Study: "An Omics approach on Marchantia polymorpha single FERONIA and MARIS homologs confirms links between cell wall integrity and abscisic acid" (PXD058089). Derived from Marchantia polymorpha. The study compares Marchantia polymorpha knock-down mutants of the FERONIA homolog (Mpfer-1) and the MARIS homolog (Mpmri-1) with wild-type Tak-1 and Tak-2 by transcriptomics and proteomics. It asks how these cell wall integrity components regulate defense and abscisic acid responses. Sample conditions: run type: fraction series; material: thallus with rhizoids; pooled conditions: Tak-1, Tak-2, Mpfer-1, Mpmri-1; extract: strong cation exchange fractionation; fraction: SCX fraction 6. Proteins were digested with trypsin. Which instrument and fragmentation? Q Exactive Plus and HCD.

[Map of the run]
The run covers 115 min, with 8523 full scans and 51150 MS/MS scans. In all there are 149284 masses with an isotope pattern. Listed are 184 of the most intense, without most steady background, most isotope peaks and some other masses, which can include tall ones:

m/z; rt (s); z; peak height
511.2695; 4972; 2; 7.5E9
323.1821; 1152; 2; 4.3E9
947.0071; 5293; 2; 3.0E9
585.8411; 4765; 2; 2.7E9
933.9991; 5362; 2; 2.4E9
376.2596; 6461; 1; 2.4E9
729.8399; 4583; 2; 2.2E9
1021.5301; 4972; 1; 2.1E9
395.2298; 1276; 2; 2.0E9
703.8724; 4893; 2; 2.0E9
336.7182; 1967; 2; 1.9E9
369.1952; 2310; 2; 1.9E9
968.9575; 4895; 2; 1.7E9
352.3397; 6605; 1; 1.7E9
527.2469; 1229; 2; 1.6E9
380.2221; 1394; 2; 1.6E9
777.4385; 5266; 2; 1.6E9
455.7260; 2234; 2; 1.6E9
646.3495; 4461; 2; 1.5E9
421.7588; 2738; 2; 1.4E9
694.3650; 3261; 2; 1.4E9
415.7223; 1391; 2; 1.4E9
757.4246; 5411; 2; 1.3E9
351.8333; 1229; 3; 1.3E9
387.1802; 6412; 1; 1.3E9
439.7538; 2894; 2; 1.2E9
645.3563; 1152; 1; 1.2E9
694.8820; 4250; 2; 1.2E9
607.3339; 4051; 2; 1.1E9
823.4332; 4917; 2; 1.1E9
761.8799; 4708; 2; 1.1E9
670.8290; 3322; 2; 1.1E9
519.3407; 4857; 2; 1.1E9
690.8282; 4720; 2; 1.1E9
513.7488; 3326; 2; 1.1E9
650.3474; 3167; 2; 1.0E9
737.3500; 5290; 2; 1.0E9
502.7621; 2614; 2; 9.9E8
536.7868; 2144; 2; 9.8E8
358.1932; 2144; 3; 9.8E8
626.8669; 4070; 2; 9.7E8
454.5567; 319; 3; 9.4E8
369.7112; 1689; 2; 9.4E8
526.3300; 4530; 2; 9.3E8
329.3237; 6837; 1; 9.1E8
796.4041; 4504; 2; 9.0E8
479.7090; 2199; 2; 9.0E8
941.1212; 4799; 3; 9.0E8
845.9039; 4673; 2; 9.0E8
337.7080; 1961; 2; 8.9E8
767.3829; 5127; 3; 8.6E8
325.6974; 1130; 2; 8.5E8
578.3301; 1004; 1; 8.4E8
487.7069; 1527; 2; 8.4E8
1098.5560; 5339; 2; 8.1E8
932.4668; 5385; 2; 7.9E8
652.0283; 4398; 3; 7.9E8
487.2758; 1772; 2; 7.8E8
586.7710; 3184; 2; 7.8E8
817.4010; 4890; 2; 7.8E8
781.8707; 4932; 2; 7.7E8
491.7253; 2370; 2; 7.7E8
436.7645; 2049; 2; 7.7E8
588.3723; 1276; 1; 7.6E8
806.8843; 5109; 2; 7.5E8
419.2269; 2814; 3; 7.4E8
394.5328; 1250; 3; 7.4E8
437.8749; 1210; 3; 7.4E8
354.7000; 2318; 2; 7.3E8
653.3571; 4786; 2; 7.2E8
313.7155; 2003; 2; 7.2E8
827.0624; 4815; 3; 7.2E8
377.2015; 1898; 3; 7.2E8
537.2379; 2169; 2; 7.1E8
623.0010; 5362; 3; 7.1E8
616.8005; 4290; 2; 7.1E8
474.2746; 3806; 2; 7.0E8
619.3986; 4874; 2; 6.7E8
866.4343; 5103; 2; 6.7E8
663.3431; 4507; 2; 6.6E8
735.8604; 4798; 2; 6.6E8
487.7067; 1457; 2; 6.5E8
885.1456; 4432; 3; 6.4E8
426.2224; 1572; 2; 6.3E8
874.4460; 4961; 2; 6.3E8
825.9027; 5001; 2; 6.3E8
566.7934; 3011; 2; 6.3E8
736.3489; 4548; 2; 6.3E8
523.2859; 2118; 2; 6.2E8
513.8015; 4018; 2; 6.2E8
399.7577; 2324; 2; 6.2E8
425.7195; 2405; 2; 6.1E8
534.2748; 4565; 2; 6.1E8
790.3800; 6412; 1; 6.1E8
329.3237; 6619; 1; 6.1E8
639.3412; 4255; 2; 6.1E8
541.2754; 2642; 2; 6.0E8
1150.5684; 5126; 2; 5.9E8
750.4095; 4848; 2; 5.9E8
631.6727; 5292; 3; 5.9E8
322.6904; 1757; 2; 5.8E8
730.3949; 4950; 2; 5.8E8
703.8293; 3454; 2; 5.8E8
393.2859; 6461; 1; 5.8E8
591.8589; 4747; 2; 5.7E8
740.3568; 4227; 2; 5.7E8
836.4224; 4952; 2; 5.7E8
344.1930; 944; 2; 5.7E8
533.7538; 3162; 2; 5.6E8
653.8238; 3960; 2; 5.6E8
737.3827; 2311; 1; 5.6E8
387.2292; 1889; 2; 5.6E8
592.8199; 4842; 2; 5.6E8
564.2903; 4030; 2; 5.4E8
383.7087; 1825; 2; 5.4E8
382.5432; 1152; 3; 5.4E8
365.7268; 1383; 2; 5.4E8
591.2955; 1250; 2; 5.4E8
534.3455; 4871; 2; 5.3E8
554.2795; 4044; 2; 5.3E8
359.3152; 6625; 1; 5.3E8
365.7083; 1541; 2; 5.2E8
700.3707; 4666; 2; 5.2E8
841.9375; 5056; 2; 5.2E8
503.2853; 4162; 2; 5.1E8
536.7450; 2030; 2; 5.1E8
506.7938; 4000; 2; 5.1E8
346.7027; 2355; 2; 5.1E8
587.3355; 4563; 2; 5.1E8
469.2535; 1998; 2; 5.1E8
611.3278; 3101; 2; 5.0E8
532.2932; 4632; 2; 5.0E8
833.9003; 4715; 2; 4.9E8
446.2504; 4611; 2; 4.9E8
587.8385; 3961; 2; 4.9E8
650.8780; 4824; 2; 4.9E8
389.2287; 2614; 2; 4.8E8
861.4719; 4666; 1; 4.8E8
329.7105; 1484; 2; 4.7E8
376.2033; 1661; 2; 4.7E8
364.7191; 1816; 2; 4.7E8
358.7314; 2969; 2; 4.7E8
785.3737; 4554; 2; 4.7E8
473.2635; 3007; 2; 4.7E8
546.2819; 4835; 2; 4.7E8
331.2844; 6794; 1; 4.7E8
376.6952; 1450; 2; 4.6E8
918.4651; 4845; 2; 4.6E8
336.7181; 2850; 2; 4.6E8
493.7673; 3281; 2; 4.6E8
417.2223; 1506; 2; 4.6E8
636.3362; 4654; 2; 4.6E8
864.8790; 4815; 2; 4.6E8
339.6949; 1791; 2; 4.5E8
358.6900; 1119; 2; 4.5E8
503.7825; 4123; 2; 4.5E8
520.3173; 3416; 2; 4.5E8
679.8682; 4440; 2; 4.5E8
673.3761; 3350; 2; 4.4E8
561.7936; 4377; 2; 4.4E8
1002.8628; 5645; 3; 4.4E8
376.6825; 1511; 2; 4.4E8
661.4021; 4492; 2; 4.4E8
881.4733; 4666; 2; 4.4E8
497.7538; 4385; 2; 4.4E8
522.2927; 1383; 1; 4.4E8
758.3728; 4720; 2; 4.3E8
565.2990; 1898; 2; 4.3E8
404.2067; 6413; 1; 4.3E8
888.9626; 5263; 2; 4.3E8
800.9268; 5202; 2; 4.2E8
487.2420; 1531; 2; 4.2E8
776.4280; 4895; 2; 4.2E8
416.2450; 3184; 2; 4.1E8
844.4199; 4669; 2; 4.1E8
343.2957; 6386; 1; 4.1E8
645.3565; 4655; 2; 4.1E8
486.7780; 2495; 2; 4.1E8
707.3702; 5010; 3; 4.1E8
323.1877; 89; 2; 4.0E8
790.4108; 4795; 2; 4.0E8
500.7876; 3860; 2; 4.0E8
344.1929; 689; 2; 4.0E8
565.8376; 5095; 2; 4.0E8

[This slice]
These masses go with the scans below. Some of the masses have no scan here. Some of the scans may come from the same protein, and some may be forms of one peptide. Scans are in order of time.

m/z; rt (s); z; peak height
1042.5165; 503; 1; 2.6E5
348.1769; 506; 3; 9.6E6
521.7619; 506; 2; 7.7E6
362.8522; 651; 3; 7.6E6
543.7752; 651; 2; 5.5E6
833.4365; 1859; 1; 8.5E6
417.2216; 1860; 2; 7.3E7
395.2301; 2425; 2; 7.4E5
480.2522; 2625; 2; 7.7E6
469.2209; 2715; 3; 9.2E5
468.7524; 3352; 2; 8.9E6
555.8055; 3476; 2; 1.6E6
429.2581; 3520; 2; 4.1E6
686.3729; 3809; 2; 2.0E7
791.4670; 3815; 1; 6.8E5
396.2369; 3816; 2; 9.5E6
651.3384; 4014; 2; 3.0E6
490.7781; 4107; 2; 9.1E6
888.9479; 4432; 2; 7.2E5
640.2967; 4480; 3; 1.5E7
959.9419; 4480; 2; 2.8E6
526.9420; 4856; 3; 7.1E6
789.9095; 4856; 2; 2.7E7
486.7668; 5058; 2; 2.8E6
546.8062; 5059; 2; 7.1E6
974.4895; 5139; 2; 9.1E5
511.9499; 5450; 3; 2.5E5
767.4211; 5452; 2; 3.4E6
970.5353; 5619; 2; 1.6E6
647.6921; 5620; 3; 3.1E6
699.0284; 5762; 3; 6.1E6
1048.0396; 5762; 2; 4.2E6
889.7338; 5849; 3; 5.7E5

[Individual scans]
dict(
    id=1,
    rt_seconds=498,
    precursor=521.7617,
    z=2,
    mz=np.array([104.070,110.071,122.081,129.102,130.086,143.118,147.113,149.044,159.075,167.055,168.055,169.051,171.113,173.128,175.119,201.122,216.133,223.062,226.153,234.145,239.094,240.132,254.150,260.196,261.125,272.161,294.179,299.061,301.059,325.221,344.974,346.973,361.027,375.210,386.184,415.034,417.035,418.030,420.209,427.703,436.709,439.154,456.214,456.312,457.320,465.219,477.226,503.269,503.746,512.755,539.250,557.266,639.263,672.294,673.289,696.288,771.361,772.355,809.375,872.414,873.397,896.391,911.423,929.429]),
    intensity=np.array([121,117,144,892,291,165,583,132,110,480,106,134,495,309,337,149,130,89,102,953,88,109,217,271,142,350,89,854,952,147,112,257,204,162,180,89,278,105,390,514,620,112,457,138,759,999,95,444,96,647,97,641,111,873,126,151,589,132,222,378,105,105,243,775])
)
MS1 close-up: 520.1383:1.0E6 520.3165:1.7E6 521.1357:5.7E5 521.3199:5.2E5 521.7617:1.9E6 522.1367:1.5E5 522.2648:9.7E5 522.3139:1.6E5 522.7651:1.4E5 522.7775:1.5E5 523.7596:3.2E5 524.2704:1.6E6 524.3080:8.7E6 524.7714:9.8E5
Leading candidate: LGTVDHGESK
Confidence: 99%
Assigned peaks: 147.113 = y1; 234.145 = y2; 420.209 = y4; 557.266 = y5; 672.294 = y6; 771.361 = y7; 386.184 = y7(2+); 872.414 = y8; 436.709 = y8(2+); 929.429 = y9; 465.219 = y9(2+); 171.113 = b2; 272.161 = b3; 809.375 = b8; 129.102 = y1-H2O; 130.086 = y1-NH3; 216.133 = y2-H2O; 427.703 = y8-H2O(2+); 911.423 = y9-H2O; 456.214 = y9-H2O(2+); 254.150 = b3-H2O; 143.118 = a2; 512.755 = parent-H2O(2+); 159.075 = internal GT; 173.128 = internal TV-CO; 201.122 = internal TV; 439.154 = internal DHGE; 110.071 = immonium H

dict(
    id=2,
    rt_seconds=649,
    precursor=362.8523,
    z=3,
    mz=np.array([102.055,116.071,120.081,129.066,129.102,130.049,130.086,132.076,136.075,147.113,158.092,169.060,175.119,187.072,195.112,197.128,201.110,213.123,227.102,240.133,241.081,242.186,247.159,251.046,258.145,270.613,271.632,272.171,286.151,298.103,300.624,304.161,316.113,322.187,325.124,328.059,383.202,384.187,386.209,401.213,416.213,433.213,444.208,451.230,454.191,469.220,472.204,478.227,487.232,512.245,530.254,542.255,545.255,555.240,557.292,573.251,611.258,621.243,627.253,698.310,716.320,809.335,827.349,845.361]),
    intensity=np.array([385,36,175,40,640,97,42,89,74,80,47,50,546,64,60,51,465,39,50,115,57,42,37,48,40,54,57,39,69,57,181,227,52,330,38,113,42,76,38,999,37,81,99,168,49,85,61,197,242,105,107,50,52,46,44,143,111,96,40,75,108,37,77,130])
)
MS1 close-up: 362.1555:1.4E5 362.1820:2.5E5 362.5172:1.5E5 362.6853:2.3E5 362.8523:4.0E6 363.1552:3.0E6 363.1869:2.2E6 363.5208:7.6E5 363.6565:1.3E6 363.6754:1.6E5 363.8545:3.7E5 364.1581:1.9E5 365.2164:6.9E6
Leading candidate: IKEGEEPER
Confidence: 99%
Assigned peaks: 175.119 = y1; 304.161 = y2; 401.213 = y3; 201.110 = y3(2+); 530.254 = y4; 716.320 = y6; 845.361 = y7; 487.232 = y8(2+); 242.186 = b2; 557.292 = b5; 158.092 = y1-NH3; 286.151 = y2-H2O; 383.202 = y3-H2O; 384.187 = y3-NH3; 512.245 = y4-H2O; 698.310 = y6-H2O; 827.349 = y7-H2O; 478.227 = y8-H2O(2+); 169.060 = internal EG-H2O; 187.072 = internal EG; 227.102 = internal EP; 240.133 = internal KE-H2O; 258.145 = internal KE; 298.103 = internal EGE-H2O; 316.113 = internal EGE; 444.208 = internal KEGE; 102.055 = immonium E

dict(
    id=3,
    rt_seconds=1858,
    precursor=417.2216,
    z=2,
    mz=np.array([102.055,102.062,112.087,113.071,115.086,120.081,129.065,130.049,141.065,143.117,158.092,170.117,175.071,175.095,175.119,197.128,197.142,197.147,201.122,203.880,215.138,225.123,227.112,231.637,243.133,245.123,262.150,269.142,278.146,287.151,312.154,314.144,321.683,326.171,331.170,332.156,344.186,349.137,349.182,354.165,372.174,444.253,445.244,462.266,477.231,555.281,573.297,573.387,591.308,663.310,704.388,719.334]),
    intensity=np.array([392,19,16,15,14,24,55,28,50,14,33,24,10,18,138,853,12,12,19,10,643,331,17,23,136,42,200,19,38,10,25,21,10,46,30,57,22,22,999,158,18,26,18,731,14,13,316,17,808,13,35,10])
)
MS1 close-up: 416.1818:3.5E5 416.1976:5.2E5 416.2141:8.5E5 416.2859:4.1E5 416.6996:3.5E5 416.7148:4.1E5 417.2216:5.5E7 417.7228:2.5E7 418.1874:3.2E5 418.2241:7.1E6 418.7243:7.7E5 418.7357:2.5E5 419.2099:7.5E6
Leading candidate: ELELSSR
Confidence: 99%
Assigned peaks: 175.119 = y1; 262.150 = y2; 349.182 = y3; 462.266 = y4; 231.637 = y4(2+); 591.308 = y5; 704.388 = y6; 243.133 = b2; 372.174 = b3; 158.092 = y1-NH3; 245.123 = y2-NH3; 331.170 = y3-H2O; 332.156 = y3-NH3; 444.253 = y4-H2O; 445.244 = y4-NH3; 573.297 = y5-H2O; 287.151 = y5-H2O(2+); 225.123 = b2-H2O; 354.165 = b3-H2O; 102.055 = a1; 215.138 = a2; 175.071 = internal SS; 201.122 = internal LS; 112.087 = immonium R-NH3

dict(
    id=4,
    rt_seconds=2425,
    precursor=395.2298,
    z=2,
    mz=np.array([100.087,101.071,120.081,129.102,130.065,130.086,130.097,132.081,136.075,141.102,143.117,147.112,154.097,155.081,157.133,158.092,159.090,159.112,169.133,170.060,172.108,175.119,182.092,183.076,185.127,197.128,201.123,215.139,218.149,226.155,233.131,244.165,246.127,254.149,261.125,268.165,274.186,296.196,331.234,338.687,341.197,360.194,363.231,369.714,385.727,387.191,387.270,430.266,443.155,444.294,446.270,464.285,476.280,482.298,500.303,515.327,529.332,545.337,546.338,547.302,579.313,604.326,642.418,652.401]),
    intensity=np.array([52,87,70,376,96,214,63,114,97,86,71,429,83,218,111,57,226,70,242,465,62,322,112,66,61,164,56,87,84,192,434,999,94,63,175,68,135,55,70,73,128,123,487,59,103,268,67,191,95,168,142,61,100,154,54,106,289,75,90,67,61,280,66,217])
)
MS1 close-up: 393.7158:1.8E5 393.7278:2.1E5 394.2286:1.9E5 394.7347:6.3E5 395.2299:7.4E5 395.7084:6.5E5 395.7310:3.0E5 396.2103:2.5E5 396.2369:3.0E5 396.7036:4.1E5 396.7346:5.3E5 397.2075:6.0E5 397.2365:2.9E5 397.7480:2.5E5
Leading candidate: M(ox)LVSVPK
Confidence: 99%
Assigned peaks: 147.112 = y1; 244.165 = y2; 430.266 = y4; 529.332 = y5; 642.418 = y6; 261.125 = b2; 360.194 = b3; 129.102 = y1-H2O; 130.086 = y1-NH3; 226.155 = y2-H2O; 197.128 = b2-CH4SO; 296.196 = b3-CH4SO; 482.298 = b5-CH4SO; 233.131 = a2; 363.231 = parent-CH4SO(2+)

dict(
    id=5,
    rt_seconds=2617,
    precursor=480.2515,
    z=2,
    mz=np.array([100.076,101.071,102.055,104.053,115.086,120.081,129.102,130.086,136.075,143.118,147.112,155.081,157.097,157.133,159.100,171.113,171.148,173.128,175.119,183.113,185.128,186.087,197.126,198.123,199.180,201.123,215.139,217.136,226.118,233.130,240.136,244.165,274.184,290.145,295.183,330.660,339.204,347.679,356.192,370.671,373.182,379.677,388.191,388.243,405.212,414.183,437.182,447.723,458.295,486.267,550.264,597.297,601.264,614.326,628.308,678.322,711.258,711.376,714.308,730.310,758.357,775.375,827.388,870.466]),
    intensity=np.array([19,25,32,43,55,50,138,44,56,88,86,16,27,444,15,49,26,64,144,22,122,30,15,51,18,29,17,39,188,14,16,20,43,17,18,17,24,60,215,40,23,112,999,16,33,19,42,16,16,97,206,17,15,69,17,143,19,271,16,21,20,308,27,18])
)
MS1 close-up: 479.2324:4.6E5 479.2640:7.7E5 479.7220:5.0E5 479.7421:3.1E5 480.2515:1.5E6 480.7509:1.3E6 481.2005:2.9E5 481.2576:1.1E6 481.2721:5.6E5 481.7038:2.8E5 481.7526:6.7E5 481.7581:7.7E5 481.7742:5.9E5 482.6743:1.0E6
Leading candidate: ALPQLM(ox)DR
Confidence: 95%
Assigned peaks: 175.119 = y1; 290.145 = y2; 437.182 = y3; 550.264 = y4; 678.322 = y5; 775.375 = y6; 388.191 = y6(2+); 185.128 = b2; 373.182 = y3-CH4SO; 486.267 = y4-CH4SO; 614.326 = y5-CH4SO; 330.660 = y5-H2O(2+); 711.376 = y6-CH4SO; 356.192 = y6-CH4SO(2+); 379.677 = y6-NH3(2+); 157.133 = a2; 198.123 = internal PQ-CO; 226.118 = internal PQ; 339.204 = internal LPQ; 601.264 = internal PQLM(ox)D; 101.071 = immonium Q; 104.053 = immonium M

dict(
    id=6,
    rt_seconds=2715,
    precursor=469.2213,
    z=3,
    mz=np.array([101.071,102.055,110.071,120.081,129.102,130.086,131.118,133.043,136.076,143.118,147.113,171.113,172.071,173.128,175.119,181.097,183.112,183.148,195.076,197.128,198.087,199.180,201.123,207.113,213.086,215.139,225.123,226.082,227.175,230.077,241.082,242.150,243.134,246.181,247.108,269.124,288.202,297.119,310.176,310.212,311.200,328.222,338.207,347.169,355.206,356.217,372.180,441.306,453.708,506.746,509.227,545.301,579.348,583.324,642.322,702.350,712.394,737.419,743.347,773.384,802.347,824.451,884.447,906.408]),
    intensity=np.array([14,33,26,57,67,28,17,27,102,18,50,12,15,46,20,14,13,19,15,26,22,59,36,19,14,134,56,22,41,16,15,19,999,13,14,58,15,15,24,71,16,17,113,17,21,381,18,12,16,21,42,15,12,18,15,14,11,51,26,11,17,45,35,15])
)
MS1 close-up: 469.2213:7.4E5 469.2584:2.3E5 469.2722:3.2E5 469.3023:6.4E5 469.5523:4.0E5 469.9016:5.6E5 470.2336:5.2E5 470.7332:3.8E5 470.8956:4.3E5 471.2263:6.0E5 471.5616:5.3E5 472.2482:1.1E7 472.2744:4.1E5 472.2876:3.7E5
Leading candidate: EELQYC(cam)LDHAK
Confidence: 90%
Assigned peaks: 147.113 = y1; 355.206 = y3; 583.324 = y5; 743.347 = y6; 906.408 = y7; 453.708 = y7(2+); 372.180 = b3; 129.102 = y1-H2O; 130.086 = y1-NH3; 201.123 = y2-NH3; 509.227 = y8-NH3(2+); 241.082 = b2-H2O; 102.055 = a1; 101.071 = immonium Q; 110.071 = immonium H; 133.043 = immonium C(cam); 136.076 = immonium Y

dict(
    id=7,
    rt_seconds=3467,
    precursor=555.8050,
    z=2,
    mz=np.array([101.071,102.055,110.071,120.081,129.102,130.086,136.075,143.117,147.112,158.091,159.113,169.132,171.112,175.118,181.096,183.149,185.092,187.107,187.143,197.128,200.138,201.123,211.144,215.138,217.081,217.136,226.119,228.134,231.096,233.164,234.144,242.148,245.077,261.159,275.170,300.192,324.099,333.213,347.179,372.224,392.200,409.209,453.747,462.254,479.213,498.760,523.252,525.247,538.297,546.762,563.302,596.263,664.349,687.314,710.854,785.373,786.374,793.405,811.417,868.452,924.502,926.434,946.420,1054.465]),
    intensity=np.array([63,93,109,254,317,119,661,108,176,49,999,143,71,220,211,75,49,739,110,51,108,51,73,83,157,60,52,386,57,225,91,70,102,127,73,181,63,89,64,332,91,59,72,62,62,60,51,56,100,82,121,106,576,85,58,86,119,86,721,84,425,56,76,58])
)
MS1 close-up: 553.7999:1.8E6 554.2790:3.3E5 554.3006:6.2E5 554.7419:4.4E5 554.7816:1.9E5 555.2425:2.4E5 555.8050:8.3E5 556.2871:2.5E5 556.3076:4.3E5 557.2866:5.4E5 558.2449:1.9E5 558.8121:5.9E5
Leading candidate: SVIFTTEVSK
Confidence: 99%
Assigned peaks: 147.112 = y1; 234.144 = y2; 333.213 = y3; 462.254 = y4; 563.302 = y5; 664.349 = y6; 811.417 = y7; 924.502 = y8; 187.107 = b2; 300.192 = b3; 129.102 = y1-H2O; 130.086 = y1-NH3; 793.405 = y7-H2O; 453.747 = y8-H2O(2+); 159.113 = a2; 231.096 = internal TE; 233.164 = internal IF-CO; 261.159 = internal IF; 479.213 = internal FTTE; 102.055 = immonium E; 120.081 = immonium F

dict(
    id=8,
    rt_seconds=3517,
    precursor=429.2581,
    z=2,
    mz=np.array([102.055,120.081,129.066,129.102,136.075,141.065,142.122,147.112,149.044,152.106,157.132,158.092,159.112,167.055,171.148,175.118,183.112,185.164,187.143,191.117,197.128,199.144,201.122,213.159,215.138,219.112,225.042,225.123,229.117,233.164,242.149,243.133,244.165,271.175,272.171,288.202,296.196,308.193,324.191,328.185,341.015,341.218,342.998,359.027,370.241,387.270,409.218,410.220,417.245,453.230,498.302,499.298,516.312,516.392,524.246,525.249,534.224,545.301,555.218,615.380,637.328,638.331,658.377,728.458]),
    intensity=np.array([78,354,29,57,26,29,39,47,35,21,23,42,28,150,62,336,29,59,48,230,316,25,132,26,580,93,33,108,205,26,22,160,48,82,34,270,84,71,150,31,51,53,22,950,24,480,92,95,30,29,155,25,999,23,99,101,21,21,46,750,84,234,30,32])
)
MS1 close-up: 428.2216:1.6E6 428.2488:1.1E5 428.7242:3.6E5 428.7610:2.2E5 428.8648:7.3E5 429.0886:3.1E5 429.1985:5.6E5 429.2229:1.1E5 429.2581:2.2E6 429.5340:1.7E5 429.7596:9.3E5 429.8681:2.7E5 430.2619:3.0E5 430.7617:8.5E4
Leading candidate: ELVEVLR
Confidence: 99%
Assigned peaks: 175.118 = y1; 288.202 = y2; 387.270 = y3; 516.312 = y4; 615.380 = y5; 308.193 = y5(2+); 728.458 = y6; 243.133 = b2; 158.092 = y1-NH3; 271.175 = y2-NH3; 370.241 = y3-NH3; 498.302 = y4-H2O; 225.123 = b2-H2O; 324.191 = b3-H2O; 453.230 = b4-H2O; 102.055 = a1; 215.138 = a2; 185.164 = internal LV-CO; 201.122 = internal VE-CO; 213.159 = internal LV; 229.117 = internal VE; 328.185 = internal VEV

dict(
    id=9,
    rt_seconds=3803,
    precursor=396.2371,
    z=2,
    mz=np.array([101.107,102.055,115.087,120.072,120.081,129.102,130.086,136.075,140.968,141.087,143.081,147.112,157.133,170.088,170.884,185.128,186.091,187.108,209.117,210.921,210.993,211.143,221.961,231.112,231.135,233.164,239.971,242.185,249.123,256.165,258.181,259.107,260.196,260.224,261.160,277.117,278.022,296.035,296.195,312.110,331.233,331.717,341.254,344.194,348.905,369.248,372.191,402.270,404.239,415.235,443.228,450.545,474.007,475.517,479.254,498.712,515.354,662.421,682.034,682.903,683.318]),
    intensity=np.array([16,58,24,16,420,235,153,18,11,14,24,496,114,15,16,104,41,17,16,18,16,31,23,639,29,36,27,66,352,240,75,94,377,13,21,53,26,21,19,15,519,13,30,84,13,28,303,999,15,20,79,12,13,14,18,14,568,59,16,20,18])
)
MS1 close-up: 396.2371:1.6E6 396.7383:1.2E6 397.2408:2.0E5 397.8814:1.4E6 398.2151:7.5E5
Leading candidate: EFLAALK
Confidence: 99%
Assigned peaks: 147.112 = y1; 260.196 = y2; 331.233 = y3; 402.270 = y4; 515.354 = y5; 258.181 = y5(2+); 662.421 = y6; 331.717 = y6(2+); 277.117 = b2; 129.102 = y1-H2O; 130.086 = y1-NH3; 242.185 = y2-H2O; 259.107 = b2-H2O; 372.191 = b3-H2O; 443.228 = b4-H2O; 102.055 = a1; 249.123 = a2; 115.087 = internal AA-CO; 143.081 = internal AA; 157.133 = internal LA-CO; 185.128 = internal LA; 233.164 = internal FL-CO; 256.165 = internal LAA; 261.160 = internal FL; 369.248 = internal LAAL; 101.107 = immonium K; 120.081 = immonium F

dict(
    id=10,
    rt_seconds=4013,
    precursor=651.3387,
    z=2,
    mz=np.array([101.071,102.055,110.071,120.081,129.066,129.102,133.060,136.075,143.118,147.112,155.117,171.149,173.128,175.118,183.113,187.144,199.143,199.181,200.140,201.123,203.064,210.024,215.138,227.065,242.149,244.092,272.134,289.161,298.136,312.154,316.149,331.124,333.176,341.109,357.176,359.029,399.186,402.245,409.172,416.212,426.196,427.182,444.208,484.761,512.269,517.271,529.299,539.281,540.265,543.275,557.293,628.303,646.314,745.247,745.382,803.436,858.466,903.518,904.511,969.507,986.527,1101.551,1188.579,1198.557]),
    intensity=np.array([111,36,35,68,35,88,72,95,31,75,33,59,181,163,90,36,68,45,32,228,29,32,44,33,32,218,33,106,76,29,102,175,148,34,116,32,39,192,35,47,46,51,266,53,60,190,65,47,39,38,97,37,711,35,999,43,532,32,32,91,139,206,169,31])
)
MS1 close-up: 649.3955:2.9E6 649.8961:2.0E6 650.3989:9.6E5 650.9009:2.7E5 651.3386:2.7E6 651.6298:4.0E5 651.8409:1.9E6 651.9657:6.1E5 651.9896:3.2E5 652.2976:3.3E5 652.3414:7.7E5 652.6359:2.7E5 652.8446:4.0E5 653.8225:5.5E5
Leading candidate: LSDQLVEDINR
Confidence: 99%
Assigned peaks: 175.118 = y1; 289.161 = y2; 402.245 = y3; 517.271 = y4; 646.314 = y5; 745.382 = y6; 858.466 = y7; 986.527 = y8; 1101.551 = y9; 1188.579 = y10; 201.123 = b2; 316.149 = b3; 444.208 = b4; 557.293 = b5; 272.134 = y2-NH3; 628.303 = y5-H2O; 484.761 = y8-H2O(2+); 183.113 = b2-H2O; 298.136 = b3-H2O; 426.196 = b4-H2O; 427.182 = b4-NH3; 539.281 = b5-H2O; 540.265 = b5-NH3; 173.128 = a2; 416.212 = a4; 529.299 = a5; 203.064 = internal SD; 242.149 = internal QL; 244.092 = internal DQ; 331.124 = internal SDQ; 357.176 = internal DQL; 101.071 = immonium Q; 102.055 = immonium E

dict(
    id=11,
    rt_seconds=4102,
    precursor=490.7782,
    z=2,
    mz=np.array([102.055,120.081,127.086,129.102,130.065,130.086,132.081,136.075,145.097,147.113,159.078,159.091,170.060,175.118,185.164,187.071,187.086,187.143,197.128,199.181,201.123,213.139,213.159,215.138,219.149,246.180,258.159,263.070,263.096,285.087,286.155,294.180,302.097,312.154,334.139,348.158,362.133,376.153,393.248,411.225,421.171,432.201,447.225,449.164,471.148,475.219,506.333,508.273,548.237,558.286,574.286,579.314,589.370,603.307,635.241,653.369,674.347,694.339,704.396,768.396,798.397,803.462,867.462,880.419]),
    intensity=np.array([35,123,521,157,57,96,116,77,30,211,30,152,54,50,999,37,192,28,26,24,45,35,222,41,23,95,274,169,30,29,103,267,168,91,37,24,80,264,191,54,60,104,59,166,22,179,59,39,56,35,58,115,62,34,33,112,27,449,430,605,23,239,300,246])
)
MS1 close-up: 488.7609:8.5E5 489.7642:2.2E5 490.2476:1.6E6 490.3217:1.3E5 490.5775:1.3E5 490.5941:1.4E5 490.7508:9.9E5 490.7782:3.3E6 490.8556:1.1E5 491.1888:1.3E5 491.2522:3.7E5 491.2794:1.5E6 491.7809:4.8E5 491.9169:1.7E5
Leading candidate: IVDM(ox)LVFK
Confidence: 99%
Assigned peaks: 147.113 = y1; 294.180 = y2; 393.248 = y3; 506.333 = y4; 653.369 = y5; 768.396 = y6; 867.462 = y7; 213.159 = b2; 475.219 = b4; 129.102 = y1-H2O; 130.086 = y1-NH3; 589.370 = y5-CH4SO; 704.396 = y6-CH4SO; 803.462 = y7-CH4SO; 411.225 = b4-CH4SO; 185.164 = a2; 447.225 = a4; 376.153 = internal DM(ox)L; 120.081 = immonium F
Another precursor seems to contribute: VWDADFVK (2+), giving 246.180 = y2; 286.155 = b2; 508.273 = y4; 579.314 = y5; 694.339 = y6; 880.419 = y7

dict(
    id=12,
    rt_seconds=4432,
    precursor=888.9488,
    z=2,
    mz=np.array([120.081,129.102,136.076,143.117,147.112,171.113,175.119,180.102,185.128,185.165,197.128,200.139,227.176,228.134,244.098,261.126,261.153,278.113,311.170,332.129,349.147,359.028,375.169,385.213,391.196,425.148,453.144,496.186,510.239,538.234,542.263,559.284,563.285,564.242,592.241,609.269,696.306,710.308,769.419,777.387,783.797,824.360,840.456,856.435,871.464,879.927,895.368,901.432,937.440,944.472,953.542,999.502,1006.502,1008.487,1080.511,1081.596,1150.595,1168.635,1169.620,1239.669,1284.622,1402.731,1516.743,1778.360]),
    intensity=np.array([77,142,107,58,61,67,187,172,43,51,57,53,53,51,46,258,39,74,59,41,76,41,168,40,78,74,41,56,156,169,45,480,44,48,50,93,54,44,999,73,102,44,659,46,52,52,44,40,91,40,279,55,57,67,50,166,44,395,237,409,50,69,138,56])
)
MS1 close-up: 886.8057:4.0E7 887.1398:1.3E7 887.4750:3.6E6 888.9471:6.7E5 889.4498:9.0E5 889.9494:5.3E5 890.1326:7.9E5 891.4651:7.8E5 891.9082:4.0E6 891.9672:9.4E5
Leading candidate: LM(ox)NYASQLAPLPASER
Confidence: 99%
Assigned peaks: 175.119 = y1; 391.196 = y3; 559.284 = y5; 769.419 = y7; 840.456 = y8; 953.542 = y9; 1081.596 = y10; 1168.635 = y11; 1239.669 = y12; 1402.731 = y13; 261.126 = b2; 375.169 = b3; 538.234 = b4; 609.269 = b5; 696.306 = b6; 824.360 = b7; 937.440 = b8; 1008.487 = b9; 197.128 = b2-CH4SO; 311.170 = b3-CH4SO; 592.241 = b5-NH3; 510.239 = a4; 185.128 = internal LA; 278.113 = internal NY; 425.148 = internal M(ox)NY; 496.186 = internal M(ox)NYA; 136.076 = immonium Y

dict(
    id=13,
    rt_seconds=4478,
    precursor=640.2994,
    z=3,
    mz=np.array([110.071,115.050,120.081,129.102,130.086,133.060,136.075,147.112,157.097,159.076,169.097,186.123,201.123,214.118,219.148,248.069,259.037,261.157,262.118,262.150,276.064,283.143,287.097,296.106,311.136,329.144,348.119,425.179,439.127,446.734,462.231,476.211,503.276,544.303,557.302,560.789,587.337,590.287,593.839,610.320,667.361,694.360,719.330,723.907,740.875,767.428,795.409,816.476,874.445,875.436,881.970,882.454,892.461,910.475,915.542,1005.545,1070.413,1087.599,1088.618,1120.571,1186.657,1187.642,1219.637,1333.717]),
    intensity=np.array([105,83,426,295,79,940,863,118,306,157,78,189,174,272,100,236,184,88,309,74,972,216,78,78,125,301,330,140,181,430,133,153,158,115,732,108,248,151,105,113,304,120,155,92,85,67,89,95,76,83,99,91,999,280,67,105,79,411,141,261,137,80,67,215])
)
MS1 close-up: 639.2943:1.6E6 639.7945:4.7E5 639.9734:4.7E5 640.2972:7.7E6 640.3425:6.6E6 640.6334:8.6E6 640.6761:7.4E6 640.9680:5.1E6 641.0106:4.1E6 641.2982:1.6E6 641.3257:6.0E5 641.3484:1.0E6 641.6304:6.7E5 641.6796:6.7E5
Leading candidate: DC(cam)YFNVDIPTHPAQNK
Confidence: 99%
Assigned peaks: 147.112 = y1; 261.157 = y2; 557.302 = y5; 694.360 = y6; 795.409 = y7; 892.461 = y8; 446.734 = y8(2+); 1005.545 = y9; 503.276 = y9(2+); 1120.571 = y10; 560.789 = y10(2+); 1219.637 = y11; 610.320 = y11(2+); 740.875 = y13(2+); 276.064 = b2; 439.127 = b3; 129.102 = y1-H2O; 130.086 = y1-NH3; 874.445 = y8-H2O; 875.436 = y8-NH3; 248.069 = a2; 169.097 = internal PA; 262.118 = internal FN; 283.143 = internal YF-CO; 311.136 = internal YF; 329.144 = internal NVD; 425.179 = internal YFN; 476.211 = internal FNVD; 110.071 = immonium H; 120.081 = immonium F; 136.075 = immonium Y
Another precursor seems to contribute: VGGGDSIFVGDVTKPETLK (3+), giving 157.097 = b2; 214.118 = b3; 587.337 = y5; 816.476 = y7; 915.542 = y8; 1087.599 = y10; 1186.657 = y11

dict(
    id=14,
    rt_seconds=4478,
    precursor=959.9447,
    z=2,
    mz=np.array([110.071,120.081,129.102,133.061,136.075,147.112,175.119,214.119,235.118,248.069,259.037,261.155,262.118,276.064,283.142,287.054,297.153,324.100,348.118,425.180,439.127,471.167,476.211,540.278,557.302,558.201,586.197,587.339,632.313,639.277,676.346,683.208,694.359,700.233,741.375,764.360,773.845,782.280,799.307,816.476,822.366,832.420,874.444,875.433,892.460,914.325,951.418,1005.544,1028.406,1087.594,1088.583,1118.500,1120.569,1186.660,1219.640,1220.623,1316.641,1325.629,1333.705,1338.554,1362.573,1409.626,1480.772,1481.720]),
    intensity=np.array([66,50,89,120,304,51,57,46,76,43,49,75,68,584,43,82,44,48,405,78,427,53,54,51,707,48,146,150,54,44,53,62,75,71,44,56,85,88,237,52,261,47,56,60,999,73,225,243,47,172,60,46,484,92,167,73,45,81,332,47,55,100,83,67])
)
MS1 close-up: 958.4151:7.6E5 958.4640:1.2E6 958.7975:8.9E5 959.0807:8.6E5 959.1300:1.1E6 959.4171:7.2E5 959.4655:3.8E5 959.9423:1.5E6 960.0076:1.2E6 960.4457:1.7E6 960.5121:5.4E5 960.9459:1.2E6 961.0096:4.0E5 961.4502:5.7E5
Same neutral mass as scan 13, in a different charge state and at about the same time. The peaks in common include scan 13's y1, y2, y5, y6, y8, y9, y10 and y11.
Leading candidate: DC(cam)YFNVDIPTHPAQNK
Confidence: 99%
Assigned peaks: 147.112 = y1; 261.155 = y2; 557.302 = y5; 694.359 = y6; 892.460 = y8; 1005.544 = y9; 1120.569 = y10; 1219.640 = y11; 276.064 = b2; 439.127 = b3; 586.197 = b4; 700.233 = b5; 799.307 = b6; 914.325 = b7; 1362.573 = b11; 129.102 = y1-H2O; 540.278 = y5-NH3; 874.444 = y8-H2O; 875.433 = y8-NH3; 683.208 = b5-NH3; 782.280 = b6-NH3; 248.069 = a2; 558.201 = a4; 951.418 = parent-NH3(2+); 235.118 = internal HP; 262.118 = internal FN; 297.153 = internal PAQ; 324.100 = internal C(cam)Y; 425.180 = internal YFN; 471.167 = internal C(cam)YF; 476.211 = internal FNVD; 632.313 = internal PTHPAQ; 110.071 = immonium H; 120.081 = immonium F; 136.075 = immonium Y
Another precursor seems to contribute: VGGGDSIFVGDVTKPETLK (2+), giving 214.119 = b3; 587.339 = y5; 816.476 = y7; 832.420 = b9; 1087.594 = y10; 1186.660 = y11

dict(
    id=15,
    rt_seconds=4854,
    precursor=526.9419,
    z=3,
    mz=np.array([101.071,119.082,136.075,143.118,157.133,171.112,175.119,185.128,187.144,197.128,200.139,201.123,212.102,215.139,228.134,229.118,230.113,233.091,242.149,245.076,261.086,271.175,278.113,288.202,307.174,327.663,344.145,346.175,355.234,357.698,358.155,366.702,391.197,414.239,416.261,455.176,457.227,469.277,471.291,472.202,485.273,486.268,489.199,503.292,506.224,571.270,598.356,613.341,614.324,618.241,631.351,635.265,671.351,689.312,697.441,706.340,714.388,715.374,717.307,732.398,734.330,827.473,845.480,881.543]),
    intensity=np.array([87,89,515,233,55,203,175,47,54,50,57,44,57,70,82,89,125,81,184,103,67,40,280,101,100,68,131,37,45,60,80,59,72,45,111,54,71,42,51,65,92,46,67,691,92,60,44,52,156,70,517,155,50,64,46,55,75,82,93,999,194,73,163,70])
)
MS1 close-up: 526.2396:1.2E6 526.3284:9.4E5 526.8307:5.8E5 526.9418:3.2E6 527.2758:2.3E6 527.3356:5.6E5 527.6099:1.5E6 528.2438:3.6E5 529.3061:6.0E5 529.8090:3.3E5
Leading candidate: YNLDEVITQSQLR
Confidence: 99%
Assigned peaks: 175.119 = y1; 288.202 = y2; 416.261 = y3; 503.292 = y4; 631.351 = y5; 732.398 = y6; 366.702 = y6(2+); 845.480 = y7; 278.113 = b2; 391.197 = b3; 506.224 = b4; 635.265 = b5; 734.330 = b6; 271.175 = y2-NH3; 486.268 = y4-NH3; 613.341 = y5-H2O; 614.324 = y5-NH3; 307.174 = y5-H2O(2+); 714.388 = y6-H2O; 715.374 = y6-NH3; 357.698 = y6-H2O(2+); 827.473 = y7-H2O; 414.239 = y7-H2O(2+); 261.086 = b2-NH3; 489.199 = b4-NH3; 618.241 = b5-NH3; 717.307 = b6-NH3; 706.340 = a6; 187.144 = internal IT-CO; 197.128 = internal IT-H2O; 200.139 = internal NL-CO; 201.123 = internal LD-CO; 212.102 = internal TQ-H2O; 215.139 = internal IT; 228.134 = internal NL; 229.118 = internal LD; 230.113 = internal TQ; 242.149 = internal QL; 245.076 = internal DE; 344.145 = internal DEV; 457.227 = internal LDEV; 472.202 = internal NLDE; 101.071 = immonium Q; 136.075 = immonium Y

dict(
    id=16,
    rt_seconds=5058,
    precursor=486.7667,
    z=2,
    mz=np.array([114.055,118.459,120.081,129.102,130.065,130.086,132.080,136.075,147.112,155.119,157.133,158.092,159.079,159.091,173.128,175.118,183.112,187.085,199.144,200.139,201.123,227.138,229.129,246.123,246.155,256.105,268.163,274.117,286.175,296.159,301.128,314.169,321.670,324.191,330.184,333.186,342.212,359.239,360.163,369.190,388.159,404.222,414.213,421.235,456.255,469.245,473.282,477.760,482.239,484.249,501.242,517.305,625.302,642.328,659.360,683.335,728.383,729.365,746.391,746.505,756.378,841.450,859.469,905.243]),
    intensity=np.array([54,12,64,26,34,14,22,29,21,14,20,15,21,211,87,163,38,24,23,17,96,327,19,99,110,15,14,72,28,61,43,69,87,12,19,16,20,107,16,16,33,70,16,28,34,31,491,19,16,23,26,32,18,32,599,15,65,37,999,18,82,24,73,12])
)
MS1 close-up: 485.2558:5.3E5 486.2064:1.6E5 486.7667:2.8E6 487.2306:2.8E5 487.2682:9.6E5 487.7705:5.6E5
Leading candidate: (ac)-ALSWNIAR
Confidence: 99%
Assigned peaks: 175.118 = y1; 246.155 = y2; 359.239 = y3; 473.282 = y4; 659.360 = y5; 330.184 = y5(2+); 746.391 = y6; 859.469 = y7; 114.055 = b1; 227.138 = b2; 314.169 = b3; 158.092 = y1-NH3; 229.129 = y2-NH3; 342.212 = y3-NH3; 456.255 = y4-NH3; 642.328 = y5-NH3; 321.670 = y5-NH3(2+); 728.383 = y6-H2O; 729.365 = y6-NH3; 421.235 = y7-H2O(2+); 296.159 = b3-H2O; 482.239 = b4-H2O; 199.144 = a2; 286.175 = a3; 477.760 = parent-H2O(2+); 173.128 = internal LS-CO; 183.112 = internal LS-H2O; 201.123 = internal LS; 246.123 = internal SW-CO; 256.105 = internal SW-H2O; 274.117 = internal SW; 301.128 = internal WN; 388.159 = internal SWN; 414.213 = internal WNI; 501.242 = internal LSWN; 159.091 = immonium W

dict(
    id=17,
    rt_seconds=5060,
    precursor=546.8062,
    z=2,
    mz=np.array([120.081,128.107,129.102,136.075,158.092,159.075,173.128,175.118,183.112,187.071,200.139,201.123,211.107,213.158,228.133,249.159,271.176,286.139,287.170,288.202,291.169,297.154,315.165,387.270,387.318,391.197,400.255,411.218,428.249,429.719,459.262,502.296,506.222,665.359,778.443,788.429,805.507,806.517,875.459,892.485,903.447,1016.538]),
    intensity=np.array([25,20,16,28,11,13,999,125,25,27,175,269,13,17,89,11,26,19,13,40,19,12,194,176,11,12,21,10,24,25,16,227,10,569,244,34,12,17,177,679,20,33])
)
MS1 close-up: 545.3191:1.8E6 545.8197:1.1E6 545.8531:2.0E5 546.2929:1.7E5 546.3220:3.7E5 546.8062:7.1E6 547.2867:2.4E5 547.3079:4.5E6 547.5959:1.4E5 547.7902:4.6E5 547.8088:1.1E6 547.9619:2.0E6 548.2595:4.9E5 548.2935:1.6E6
Leading candidate: SLNLYDVLR
Confidence: 99%
Assigned peaks: 175.118 = y1; 288.202 = y2; 387.270 = y3; 502.296 = y4; 665.359 = y5; 778.443 = y6; 892.485 = y7; 201.123 = b2; 315.165 = b3; 428.249 = b4; 158.092 = y1-NH3; 271.176 = y2-NH3; 875.459 = y7-NH3; 183.112 = b2-H2O; 297.154 = b3-H2O; 411.218 = b4-NH3; 173.128 = a2; 287.170 = a3; 400.255 = a4; 200.139 = internal LN-CO; 213.158 = internal VL; 228.133 = internal LN; 391.197 = internal NLY; 506.222 = internal NLYD; 136.075 = immonium Y

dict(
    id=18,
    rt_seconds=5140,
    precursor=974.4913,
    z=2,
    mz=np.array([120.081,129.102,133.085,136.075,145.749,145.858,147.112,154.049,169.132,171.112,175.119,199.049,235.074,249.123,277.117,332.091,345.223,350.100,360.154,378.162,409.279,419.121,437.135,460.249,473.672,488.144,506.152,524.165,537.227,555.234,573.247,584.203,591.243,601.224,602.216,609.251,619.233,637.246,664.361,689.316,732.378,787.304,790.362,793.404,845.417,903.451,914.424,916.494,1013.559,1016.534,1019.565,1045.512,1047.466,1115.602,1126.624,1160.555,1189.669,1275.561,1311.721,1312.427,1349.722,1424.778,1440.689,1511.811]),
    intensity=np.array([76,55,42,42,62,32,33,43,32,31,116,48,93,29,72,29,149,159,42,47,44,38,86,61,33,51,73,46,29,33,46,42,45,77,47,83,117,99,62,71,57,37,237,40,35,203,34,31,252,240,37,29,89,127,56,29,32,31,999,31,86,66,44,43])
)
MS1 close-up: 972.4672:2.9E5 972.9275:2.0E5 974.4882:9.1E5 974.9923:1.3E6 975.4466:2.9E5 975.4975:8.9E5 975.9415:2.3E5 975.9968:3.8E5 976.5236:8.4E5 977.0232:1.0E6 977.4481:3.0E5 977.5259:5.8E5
Leading candidate: SM(ox)DSSLPVVLITNDDGIR
Confidence: 99%
Assigned peaks: 175.119 = y1; 345.223 = y3; 460.249 = y4; 689.316 = y6; 790.362 = y7; 903.451 = y8; 1016.534 = y9; 1115.602 = y10; 1311.721 = y12; 235.074 = b2; 350.100 = b3; 437.135 = b4; 524.165 = b5; 637.246 = b6; 1045.512 = b10; 332.091 = b3-H2O; 419.121 = b4-H2O; 506.152 = b5-H2O; 573.247 = b6-CH4SO; 619.233 = b6-H2O; 914.424 = b9-H2O; 609.251 = a6; 171.112 = internal GI; 409.279 = internal LPVV

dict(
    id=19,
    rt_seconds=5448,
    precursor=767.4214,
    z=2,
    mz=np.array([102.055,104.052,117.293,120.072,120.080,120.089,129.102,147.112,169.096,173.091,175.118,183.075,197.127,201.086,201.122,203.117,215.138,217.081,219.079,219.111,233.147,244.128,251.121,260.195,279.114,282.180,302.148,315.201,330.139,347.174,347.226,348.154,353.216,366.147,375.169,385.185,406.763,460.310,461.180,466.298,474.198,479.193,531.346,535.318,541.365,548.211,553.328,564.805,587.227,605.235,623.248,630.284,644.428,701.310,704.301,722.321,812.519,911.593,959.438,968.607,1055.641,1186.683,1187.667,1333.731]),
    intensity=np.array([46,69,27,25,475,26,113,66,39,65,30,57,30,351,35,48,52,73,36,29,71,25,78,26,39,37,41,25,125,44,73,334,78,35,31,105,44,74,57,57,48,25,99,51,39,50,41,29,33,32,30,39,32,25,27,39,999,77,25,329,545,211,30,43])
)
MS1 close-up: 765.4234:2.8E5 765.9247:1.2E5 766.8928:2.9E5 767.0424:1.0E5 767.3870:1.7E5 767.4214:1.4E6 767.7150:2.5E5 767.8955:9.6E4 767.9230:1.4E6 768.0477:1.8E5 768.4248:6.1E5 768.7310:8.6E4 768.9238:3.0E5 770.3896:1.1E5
Leading candidate: EAFMSGVPAIALSLK
Confidence: 99%
Assigned peaks: 147.112 = y1; 260.195 = y2; 347.226 = y3; 460.310 = y4; 531.346 = y5; 644.428 = y6; 812.519 = y8; 406.763 = y8(2+); 911.593 = y9; 968.607 = y10; 1055.641 = y11; 1186.683 = y12; 201.086 = b2; 348.154 = b3; 479.193 = b4; 623.248 = b6; 129.102 = y1-H2O; 183.075 = b2-H2O; 330.139 = b3-H2O; 461.180 = b4-H2O; 548.211 = b5-H2O; 605.235 = b6-H2O; 704.301 = b7-H2O; 102.055 = a1; 173.091 = a2; 169.096 = internal PA; 197.127 = internal VP; 201.122 = internal LS; 219.079 = internal MS; 219.111 = internal AF; 244.128 = internal SGV; 251.121 = internal FM-CO; 279.114 = internal FM; 282.180 = internal PAI; 353.216 = internal PAIA; 366.147 = internal FMS; 375.169 = internal MSGV; 466.298 = internal PAIAL; 553.328 = internal PAIALS; 104.052 = immonium M; 120.080 = immonium F

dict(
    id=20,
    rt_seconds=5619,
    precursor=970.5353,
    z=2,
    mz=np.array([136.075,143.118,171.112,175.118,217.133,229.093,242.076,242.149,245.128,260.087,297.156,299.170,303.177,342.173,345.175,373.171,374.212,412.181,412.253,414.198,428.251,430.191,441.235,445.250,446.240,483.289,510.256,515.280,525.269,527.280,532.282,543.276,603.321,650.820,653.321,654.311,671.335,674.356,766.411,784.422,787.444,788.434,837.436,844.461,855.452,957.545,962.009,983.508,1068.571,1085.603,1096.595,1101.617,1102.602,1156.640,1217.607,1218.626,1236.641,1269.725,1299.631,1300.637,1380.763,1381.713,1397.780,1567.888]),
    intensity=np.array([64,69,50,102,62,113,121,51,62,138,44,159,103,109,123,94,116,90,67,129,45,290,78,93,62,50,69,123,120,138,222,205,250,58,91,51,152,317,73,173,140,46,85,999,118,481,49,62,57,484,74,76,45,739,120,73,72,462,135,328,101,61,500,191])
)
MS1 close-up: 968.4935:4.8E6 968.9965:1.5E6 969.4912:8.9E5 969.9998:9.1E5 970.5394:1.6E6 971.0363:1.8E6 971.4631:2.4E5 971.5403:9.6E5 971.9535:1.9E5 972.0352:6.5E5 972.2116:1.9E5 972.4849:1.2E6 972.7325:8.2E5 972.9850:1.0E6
Leading candidate: DSGIGIQLAQLGLAASAAGAR
Confidence: 99%
Assigned peaks: 175.118 = y1; 303.177 = y3; 374.212 = y4; 445.250 = y5; 532.282 = y6; 603.321 = y7; 674.356 = y8; 787.444 = y9; 844.461 = y10; 957.545 = y11; 1085.603 = y12; 1156.640 = y13; 1269.725 = y14; 1397.780 = y15; 1567.888 = y17; 260.087 = b3; 373.171 = b4; 430.191 = b5; 543.276 = b6; 671.335 = b7; 784.422 = b8; 855.452 = b9; 983.508 = b10; 1096.595 = b11; 1068.571 = y12-NH3; 1380.763 = y15-NH3; 242.076 = b3-H2O; 412.181 = b5-H2O; 525.269 = b6-H2O; 653.321 = b7-H2O; 654.311 = b7-NH3; 766.411 = b8-H2O; 837.436 = b9-H2O; 345.175 = a4; 515.280 = a6; 962.009 = parent-NH3(2+); 143.118 = internal GI-CO; 171.112 = internal GI; 242.149 = internal IQ; 299.170 = internal GIQ; 412.253 = internal IGIQ

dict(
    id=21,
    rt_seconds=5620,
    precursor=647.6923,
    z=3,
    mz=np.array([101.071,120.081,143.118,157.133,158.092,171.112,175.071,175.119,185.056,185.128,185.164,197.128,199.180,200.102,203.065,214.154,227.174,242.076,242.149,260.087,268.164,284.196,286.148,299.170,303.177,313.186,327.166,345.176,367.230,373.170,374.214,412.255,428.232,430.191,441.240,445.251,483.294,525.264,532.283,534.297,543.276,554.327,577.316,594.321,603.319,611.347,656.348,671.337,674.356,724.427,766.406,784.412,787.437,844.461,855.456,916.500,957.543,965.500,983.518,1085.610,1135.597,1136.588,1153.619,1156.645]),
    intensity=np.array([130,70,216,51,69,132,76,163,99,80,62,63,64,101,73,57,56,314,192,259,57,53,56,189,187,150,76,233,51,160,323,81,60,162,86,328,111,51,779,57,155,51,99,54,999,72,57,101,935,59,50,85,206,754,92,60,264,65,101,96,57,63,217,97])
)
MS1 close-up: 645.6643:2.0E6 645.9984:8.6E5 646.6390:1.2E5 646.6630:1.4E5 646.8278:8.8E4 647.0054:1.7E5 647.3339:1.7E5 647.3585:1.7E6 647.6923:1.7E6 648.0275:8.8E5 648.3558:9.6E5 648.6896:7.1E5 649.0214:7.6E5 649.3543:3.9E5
Leading candidate: DSGIGIQLAQLGLAASAAGAR selected as M+1
Confidence: 99%
Assigned peaks: 175.119 = y1; 303.177 = y3; 374.214 = y4; 445.251 = y5; 532.283 = y6; 603.319 = y7; 674.356 = y8; 787.437 = y9; 844.461 = y10; 957.543 = y11; 1085.610 = y12; 1156.645 = y13; 203.065 = b2; 260.087 = b3; 373.170 = b4; 430.191 = b5; 543.276 = b6; 671.337 = b7; 784.412 = b8; 855.456 = b9; 983.518 = b10; 1153.619 = b12; 158.092 = y1-NH3; 286.148 = y3-NH3; 656.348 = y8-H2O; 534.297 = y12-H2O(2+); 185.056 = b2-H2O; 242.076 = b3-H2O; 525.264 = b6-H2O; 766.406 = b8-H2O; 965.500 = b10-H2O; 1135.597 = b12-H2O; 1136.588 = b12-NH3; 175.071 = a2; 345.176 = a4; 143.118 = internal GI-CO; 157.133 = internal LA-CO; 171.112 = internal GI; 185.128 = internal LA; 200.102 = internal AQ; 214.154 = internal IQ-CO; 242.149 = internal IQ; 284.196 = internal IGI; 299.170 = internal GIQ; 313.186 = internal QLA; 412.255 = internal IGIQ; 101.071 = immonium Q

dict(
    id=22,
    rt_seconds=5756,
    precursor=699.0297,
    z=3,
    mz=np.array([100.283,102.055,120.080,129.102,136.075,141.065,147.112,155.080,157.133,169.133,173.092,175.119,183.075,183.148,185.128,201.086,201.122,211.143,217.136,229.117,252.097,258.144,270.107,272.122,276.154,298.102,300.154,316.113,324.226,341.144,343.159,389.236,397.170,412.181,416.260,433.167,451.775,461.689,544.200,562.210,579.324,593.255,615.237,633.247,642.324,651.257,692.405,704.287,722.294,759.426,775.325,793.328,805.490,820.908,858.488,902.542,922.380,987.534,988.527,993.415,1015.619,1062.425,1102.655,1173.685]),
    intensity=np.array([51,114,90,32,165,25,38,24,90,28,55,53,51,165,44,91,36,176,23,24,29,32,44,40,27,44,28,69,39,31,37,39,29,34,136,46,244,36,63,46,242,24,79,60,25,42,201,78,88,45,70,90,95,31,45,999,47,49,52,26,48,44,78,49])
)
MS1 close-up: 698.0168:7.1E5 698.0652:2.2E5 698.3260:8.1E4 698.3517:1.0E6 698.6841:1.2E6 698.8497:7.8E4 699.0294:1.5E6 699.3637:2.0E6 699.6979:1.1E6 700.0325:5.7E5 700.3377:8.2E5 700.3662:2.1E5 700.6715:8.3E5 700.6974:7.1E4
Leading candidate: EADYTAAAEASLPLIYGALR
Confidence: 99%
Assigned peaks: 175.119 = y1; 416.260 = y4; 579.324 = y5; 692.405 = y6; 805.490 = y7; 902.542 = y8; 451.775 = y8(2+); 1015.619 = y9; 1102.655 = y10; 1173.685 = y11; 201.086 = b2; 316.113 = b3; 651.257 = b6; 722.294 = b7; 793.328 = b8; 922.380 = b9; 993.415 = b10; 183.075 = b2-H2O; 298.102 = b3-H2O; 562.210 = b5-H2O; 633.247 = b6-H2O; 704.287 = b7-H2O; 775.325 = b8-H2O; 1062.425 = b11-H2O; 102.055 = a1; 173.092 = a2; 157.133 = internal AL-CO; 183.148 = internal LP-CO; 185.128 = internal AL; 201.122 = internal SL; 211.143 = internal LP; 272.122 = internal AAE; 324.226 = internal LPL; 343.159 = internal AAAE; 136.075 = immonium Y

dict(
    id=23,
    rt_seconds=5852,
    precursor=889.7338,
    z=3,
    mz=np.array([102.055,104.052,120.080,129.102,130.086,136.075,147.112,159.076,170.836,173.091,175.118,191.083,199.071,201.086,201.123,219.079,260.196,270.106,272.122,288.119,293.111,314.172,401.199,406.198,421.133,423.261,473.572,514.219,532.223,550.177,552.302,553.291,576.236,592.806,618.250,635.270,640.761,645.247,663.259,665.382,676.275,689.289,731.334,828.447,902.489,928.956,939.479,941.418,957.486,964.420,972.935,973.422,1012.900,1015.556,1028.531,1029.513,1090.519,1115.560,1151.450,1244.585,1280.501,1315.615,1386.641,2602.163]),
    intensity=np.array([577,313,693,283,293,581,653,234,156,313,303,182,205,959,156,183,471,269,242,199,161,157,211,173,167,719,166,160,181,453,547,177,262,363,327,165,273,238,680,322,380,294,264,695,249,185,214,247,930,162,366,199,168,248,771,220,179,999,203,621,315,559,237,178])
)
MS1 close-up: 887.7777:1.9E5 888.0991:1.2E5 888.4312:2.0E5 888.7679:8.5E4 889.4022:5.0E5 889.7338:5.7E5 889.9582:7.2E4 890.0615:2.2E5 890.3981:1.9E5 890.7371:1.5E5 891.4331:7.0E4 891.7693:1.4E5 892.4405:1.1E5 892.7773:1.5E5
Leading candidate: MSSDEIGC(cam)SLAEAAESAEYLEYLK selected as M+1
Confidence: 99%
Assigned peaks: 147.112 = y1; 260.196 = y2; 423.261 = y3; 552.302 = y4; 665.382 = y5; 828.447 = y6; 957.486 = y7; 1028.531 = y8; 1115.560 = y9; 1244.585 = y10; 1315.615 = y11; 219.079 = b2; 421.133 = b4; 550.177 = b5; 663.259 = b6; 1151.450 = b11; 1280.501 = b12; 129.102 = y1-H2O; 130.086 = y1-NH3; 939.479 = y7-H2O; 645.247 = b6-H2O; 191.083 = a2; 635.270 = a6; 159.076 = internal SA; 173.091 = internal AE-CO; 201.086 = internal AE; 201.123 = internal SL; 270.106 = internal AES-H2O; 272.122 = internal AEA; 288.119 = internal AES; 293.111 = internal EY; 314.172 = internal LAE; 401.199 = internal SLAE; 406.198 = internal EYL; 102.055 = immonium E; 104.052 = immonium M; 136.075 = immonium Y

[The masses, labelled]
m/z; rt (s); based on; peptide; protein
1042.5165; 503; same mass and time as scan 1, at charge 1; LGTVDHGESK; NADH dehydrogenase [ubiquinone] 1 alpha subcomplex subunit 6 (A0A176VZI0)
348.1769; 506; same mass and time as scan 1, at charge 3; LGTVDHGESK; NADH dehydrogenase [ubiquinone] 1 alpha subcomplex subunit 6 (A0A176VZI0)
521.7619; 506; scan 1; LGTVDHGESK; NADH dehydrogenase [ubiquinone] 1 alpha subcomplex subunit 6 (A0A176VZI0)
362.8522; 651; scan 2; IKEGEEPER; Survival protein SurE-like phosphatase/nucleotidase domain-containing protein (A0A176VVX2)
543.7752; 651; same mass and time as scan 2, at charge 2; IKEGEEPER; Survival protein SurE-like phosphatase/nucleotidase domain-containing protein (A0A176VVX2)
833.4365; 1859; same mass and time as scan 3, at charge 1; ELELSSR; Large ribosomal subunit protein uL4c (A0A176VDM4)
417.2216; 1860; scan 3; ELELSSR; Large ribosomal subunit protein uL4c (A0A176VDM4)
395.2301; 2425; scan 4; M(ox)LVSVPK; Quinolinate synthase, chloroplastic (A0A176WBN5)
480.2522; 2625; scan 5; ALPQLM(ox)DR; NADH dehydrogenase [ubiquinone] 1 alpha subcomplex subunit 6 (A0A176VZI0)
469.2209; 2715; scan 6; EELQYC(cam)LDHAK; NADH dehydrogenase [ubiquinone] 1 alpha subcomplex subunit 6 (A0A176VZI0)
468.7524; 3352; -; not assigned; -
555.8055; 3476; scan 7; SVIFTTEVSK; Large ribosomal subunit protein uL4c (A0A176VDM4)
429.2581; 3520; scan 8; ELVEVLR; Quinolinate synthase, chloroplastic (A0A176WBN5)
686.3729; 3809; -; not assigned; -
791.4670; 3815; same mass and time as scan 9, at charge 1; EFLAALK; Large ribosomal subunit protein uL4c (A0A176VDM4)
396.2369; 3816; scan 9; EFLAALK; Large ribosomal subunit protein uL4c (A0A176VDM4)
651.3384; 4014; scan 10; LSDQLVEDINR; Quinolinate synthase, chloroplastic (A0A176WBN5)
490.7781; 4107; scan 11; IVDM(ox)LVFK; NADH dehydrogenase [ubiquinone] 1 alpha subcomplex subunit 6 (A0A176VZI0)
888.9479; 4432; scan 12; LM(ox)NYASQLAPLPASER; Quinolinate synthase, chloroplastic (A0A176WBN5)
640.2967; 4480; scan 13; DC(cam)YFNVDIPTHPAQNK; Survival protein SurE-like phosphatase/nucleotidase domain-containing protein (A0A176VVX2)
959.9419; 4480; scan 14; DC(cam)YFNVDIPTHPAQNK; Survival protein SurE-like phosphatase/nucleotidase domain-containing protein (A0A176VVX2)
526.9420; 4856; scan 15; YNLDEVITQSQLR; NADH dehydrogenase [ubiquinone] 1 alpha subcomplex subunit 6 (A0A176VZI0)
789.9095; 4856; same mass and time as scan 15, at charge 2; YNLDEVITQSQLR; NADH dehydrogenase [ubiquinone] 1 alpha subcomplex subunit 6 (A0A176VZI0)
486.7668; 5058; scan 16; (ac)-ALSWNIAR; NADH dehydrogenase [ubiquinone] 1 alpha subcomplex subunit 6 (A0A176VZI0)
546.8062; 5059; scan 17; SLNLYDVLR; Large ribosomal subunit protein uL4c (A0A176VDM4)
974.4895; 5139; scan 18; SM(ox)DSSLPVVLITNDDGIR; Survival protein SurE-like phosphatase/nucleotidase domain-containing protein (A0A176VVX2)
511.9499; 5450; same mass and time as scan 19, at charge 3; EAFMSGVPAIALSLK; Survival protein SurE-like phosphatase/nucleotidase domain-containing protein (A0A176VVX2)
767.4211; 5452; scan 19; EAFMSGVPAIALSLK; Survival protein SurE-like phosphatase/nucleotidase domain-containing protein (A0A176VVX2)
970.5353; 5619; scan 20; DSGIGIQLAQLGLAASAAGAR; Survival protein SurE-like phosphatase/nucleotidase domain-containing protein (A0A176VVX2)
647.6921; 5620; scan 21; DSGIGIQLAQLGLAASAAGAR selected as M+1; Survival protein SurE-like phosphatase/nucleotidase domain-containing protein (A0A176VVX2)
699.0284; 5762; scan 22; EADYTAAAEASLPLIYGALR; Survival protein SurE-like phosphatase/nucleotidase domain-containing protein (A0A176VVX2)
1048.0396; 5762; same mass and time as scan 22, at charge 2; EADYTAAAEASLPLIYGALR; Survival protein SurE-like phosphatase/nucleotidase domain-containing protein (A0A176VVX2)
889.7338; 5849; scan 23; MSSDEIGC(cam)SLAEAAESAEYLEYLK selected as M+1; Quinolinate synthase, chloroplastic (A0A176WBN5)

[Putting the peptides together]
- Scans 1, 5, 6, 11, 15 and 16: 6 peptides of NADH dehydrogenase [ubiquinone] 1 alpha subcomplex subunit 6 (AXG93_812s1100, A0A176VZI0). These scans cover residues 2-9, 37-57, 75-82, 85-95 and 117-126 of its 137 residues.
- Scans 2, 13, 14, 18, 19, 20, 21 and 22: 6 peptides of Survival protein SurE-like phosphatase/nucleotidase domain-containing protein (AXG93_2931s1500, A0A176VVX2). These scans cover residues 43-51, 67-84, 190-204, 212-231, 241-256 and 286-306 of its 400 residues.
- Scans 3, 7, 9 and 17: 4 peptides of Large ribosomal subunit protein uL4c (AXG93_461s1150, A0A176VDM4). These scans cover residues 194-200, 210-226 and 238-246 of its 315 residues.
- Scans 4, 8, 10, 12 and 23: 5 peptides of Quinolinate synthase, chloroplastic (AXG93_4201s1560, A0A176WBN5). These scans cover residues 264-279, 345-351, 415-421, 503-526 and 858-868 of its 876 residues.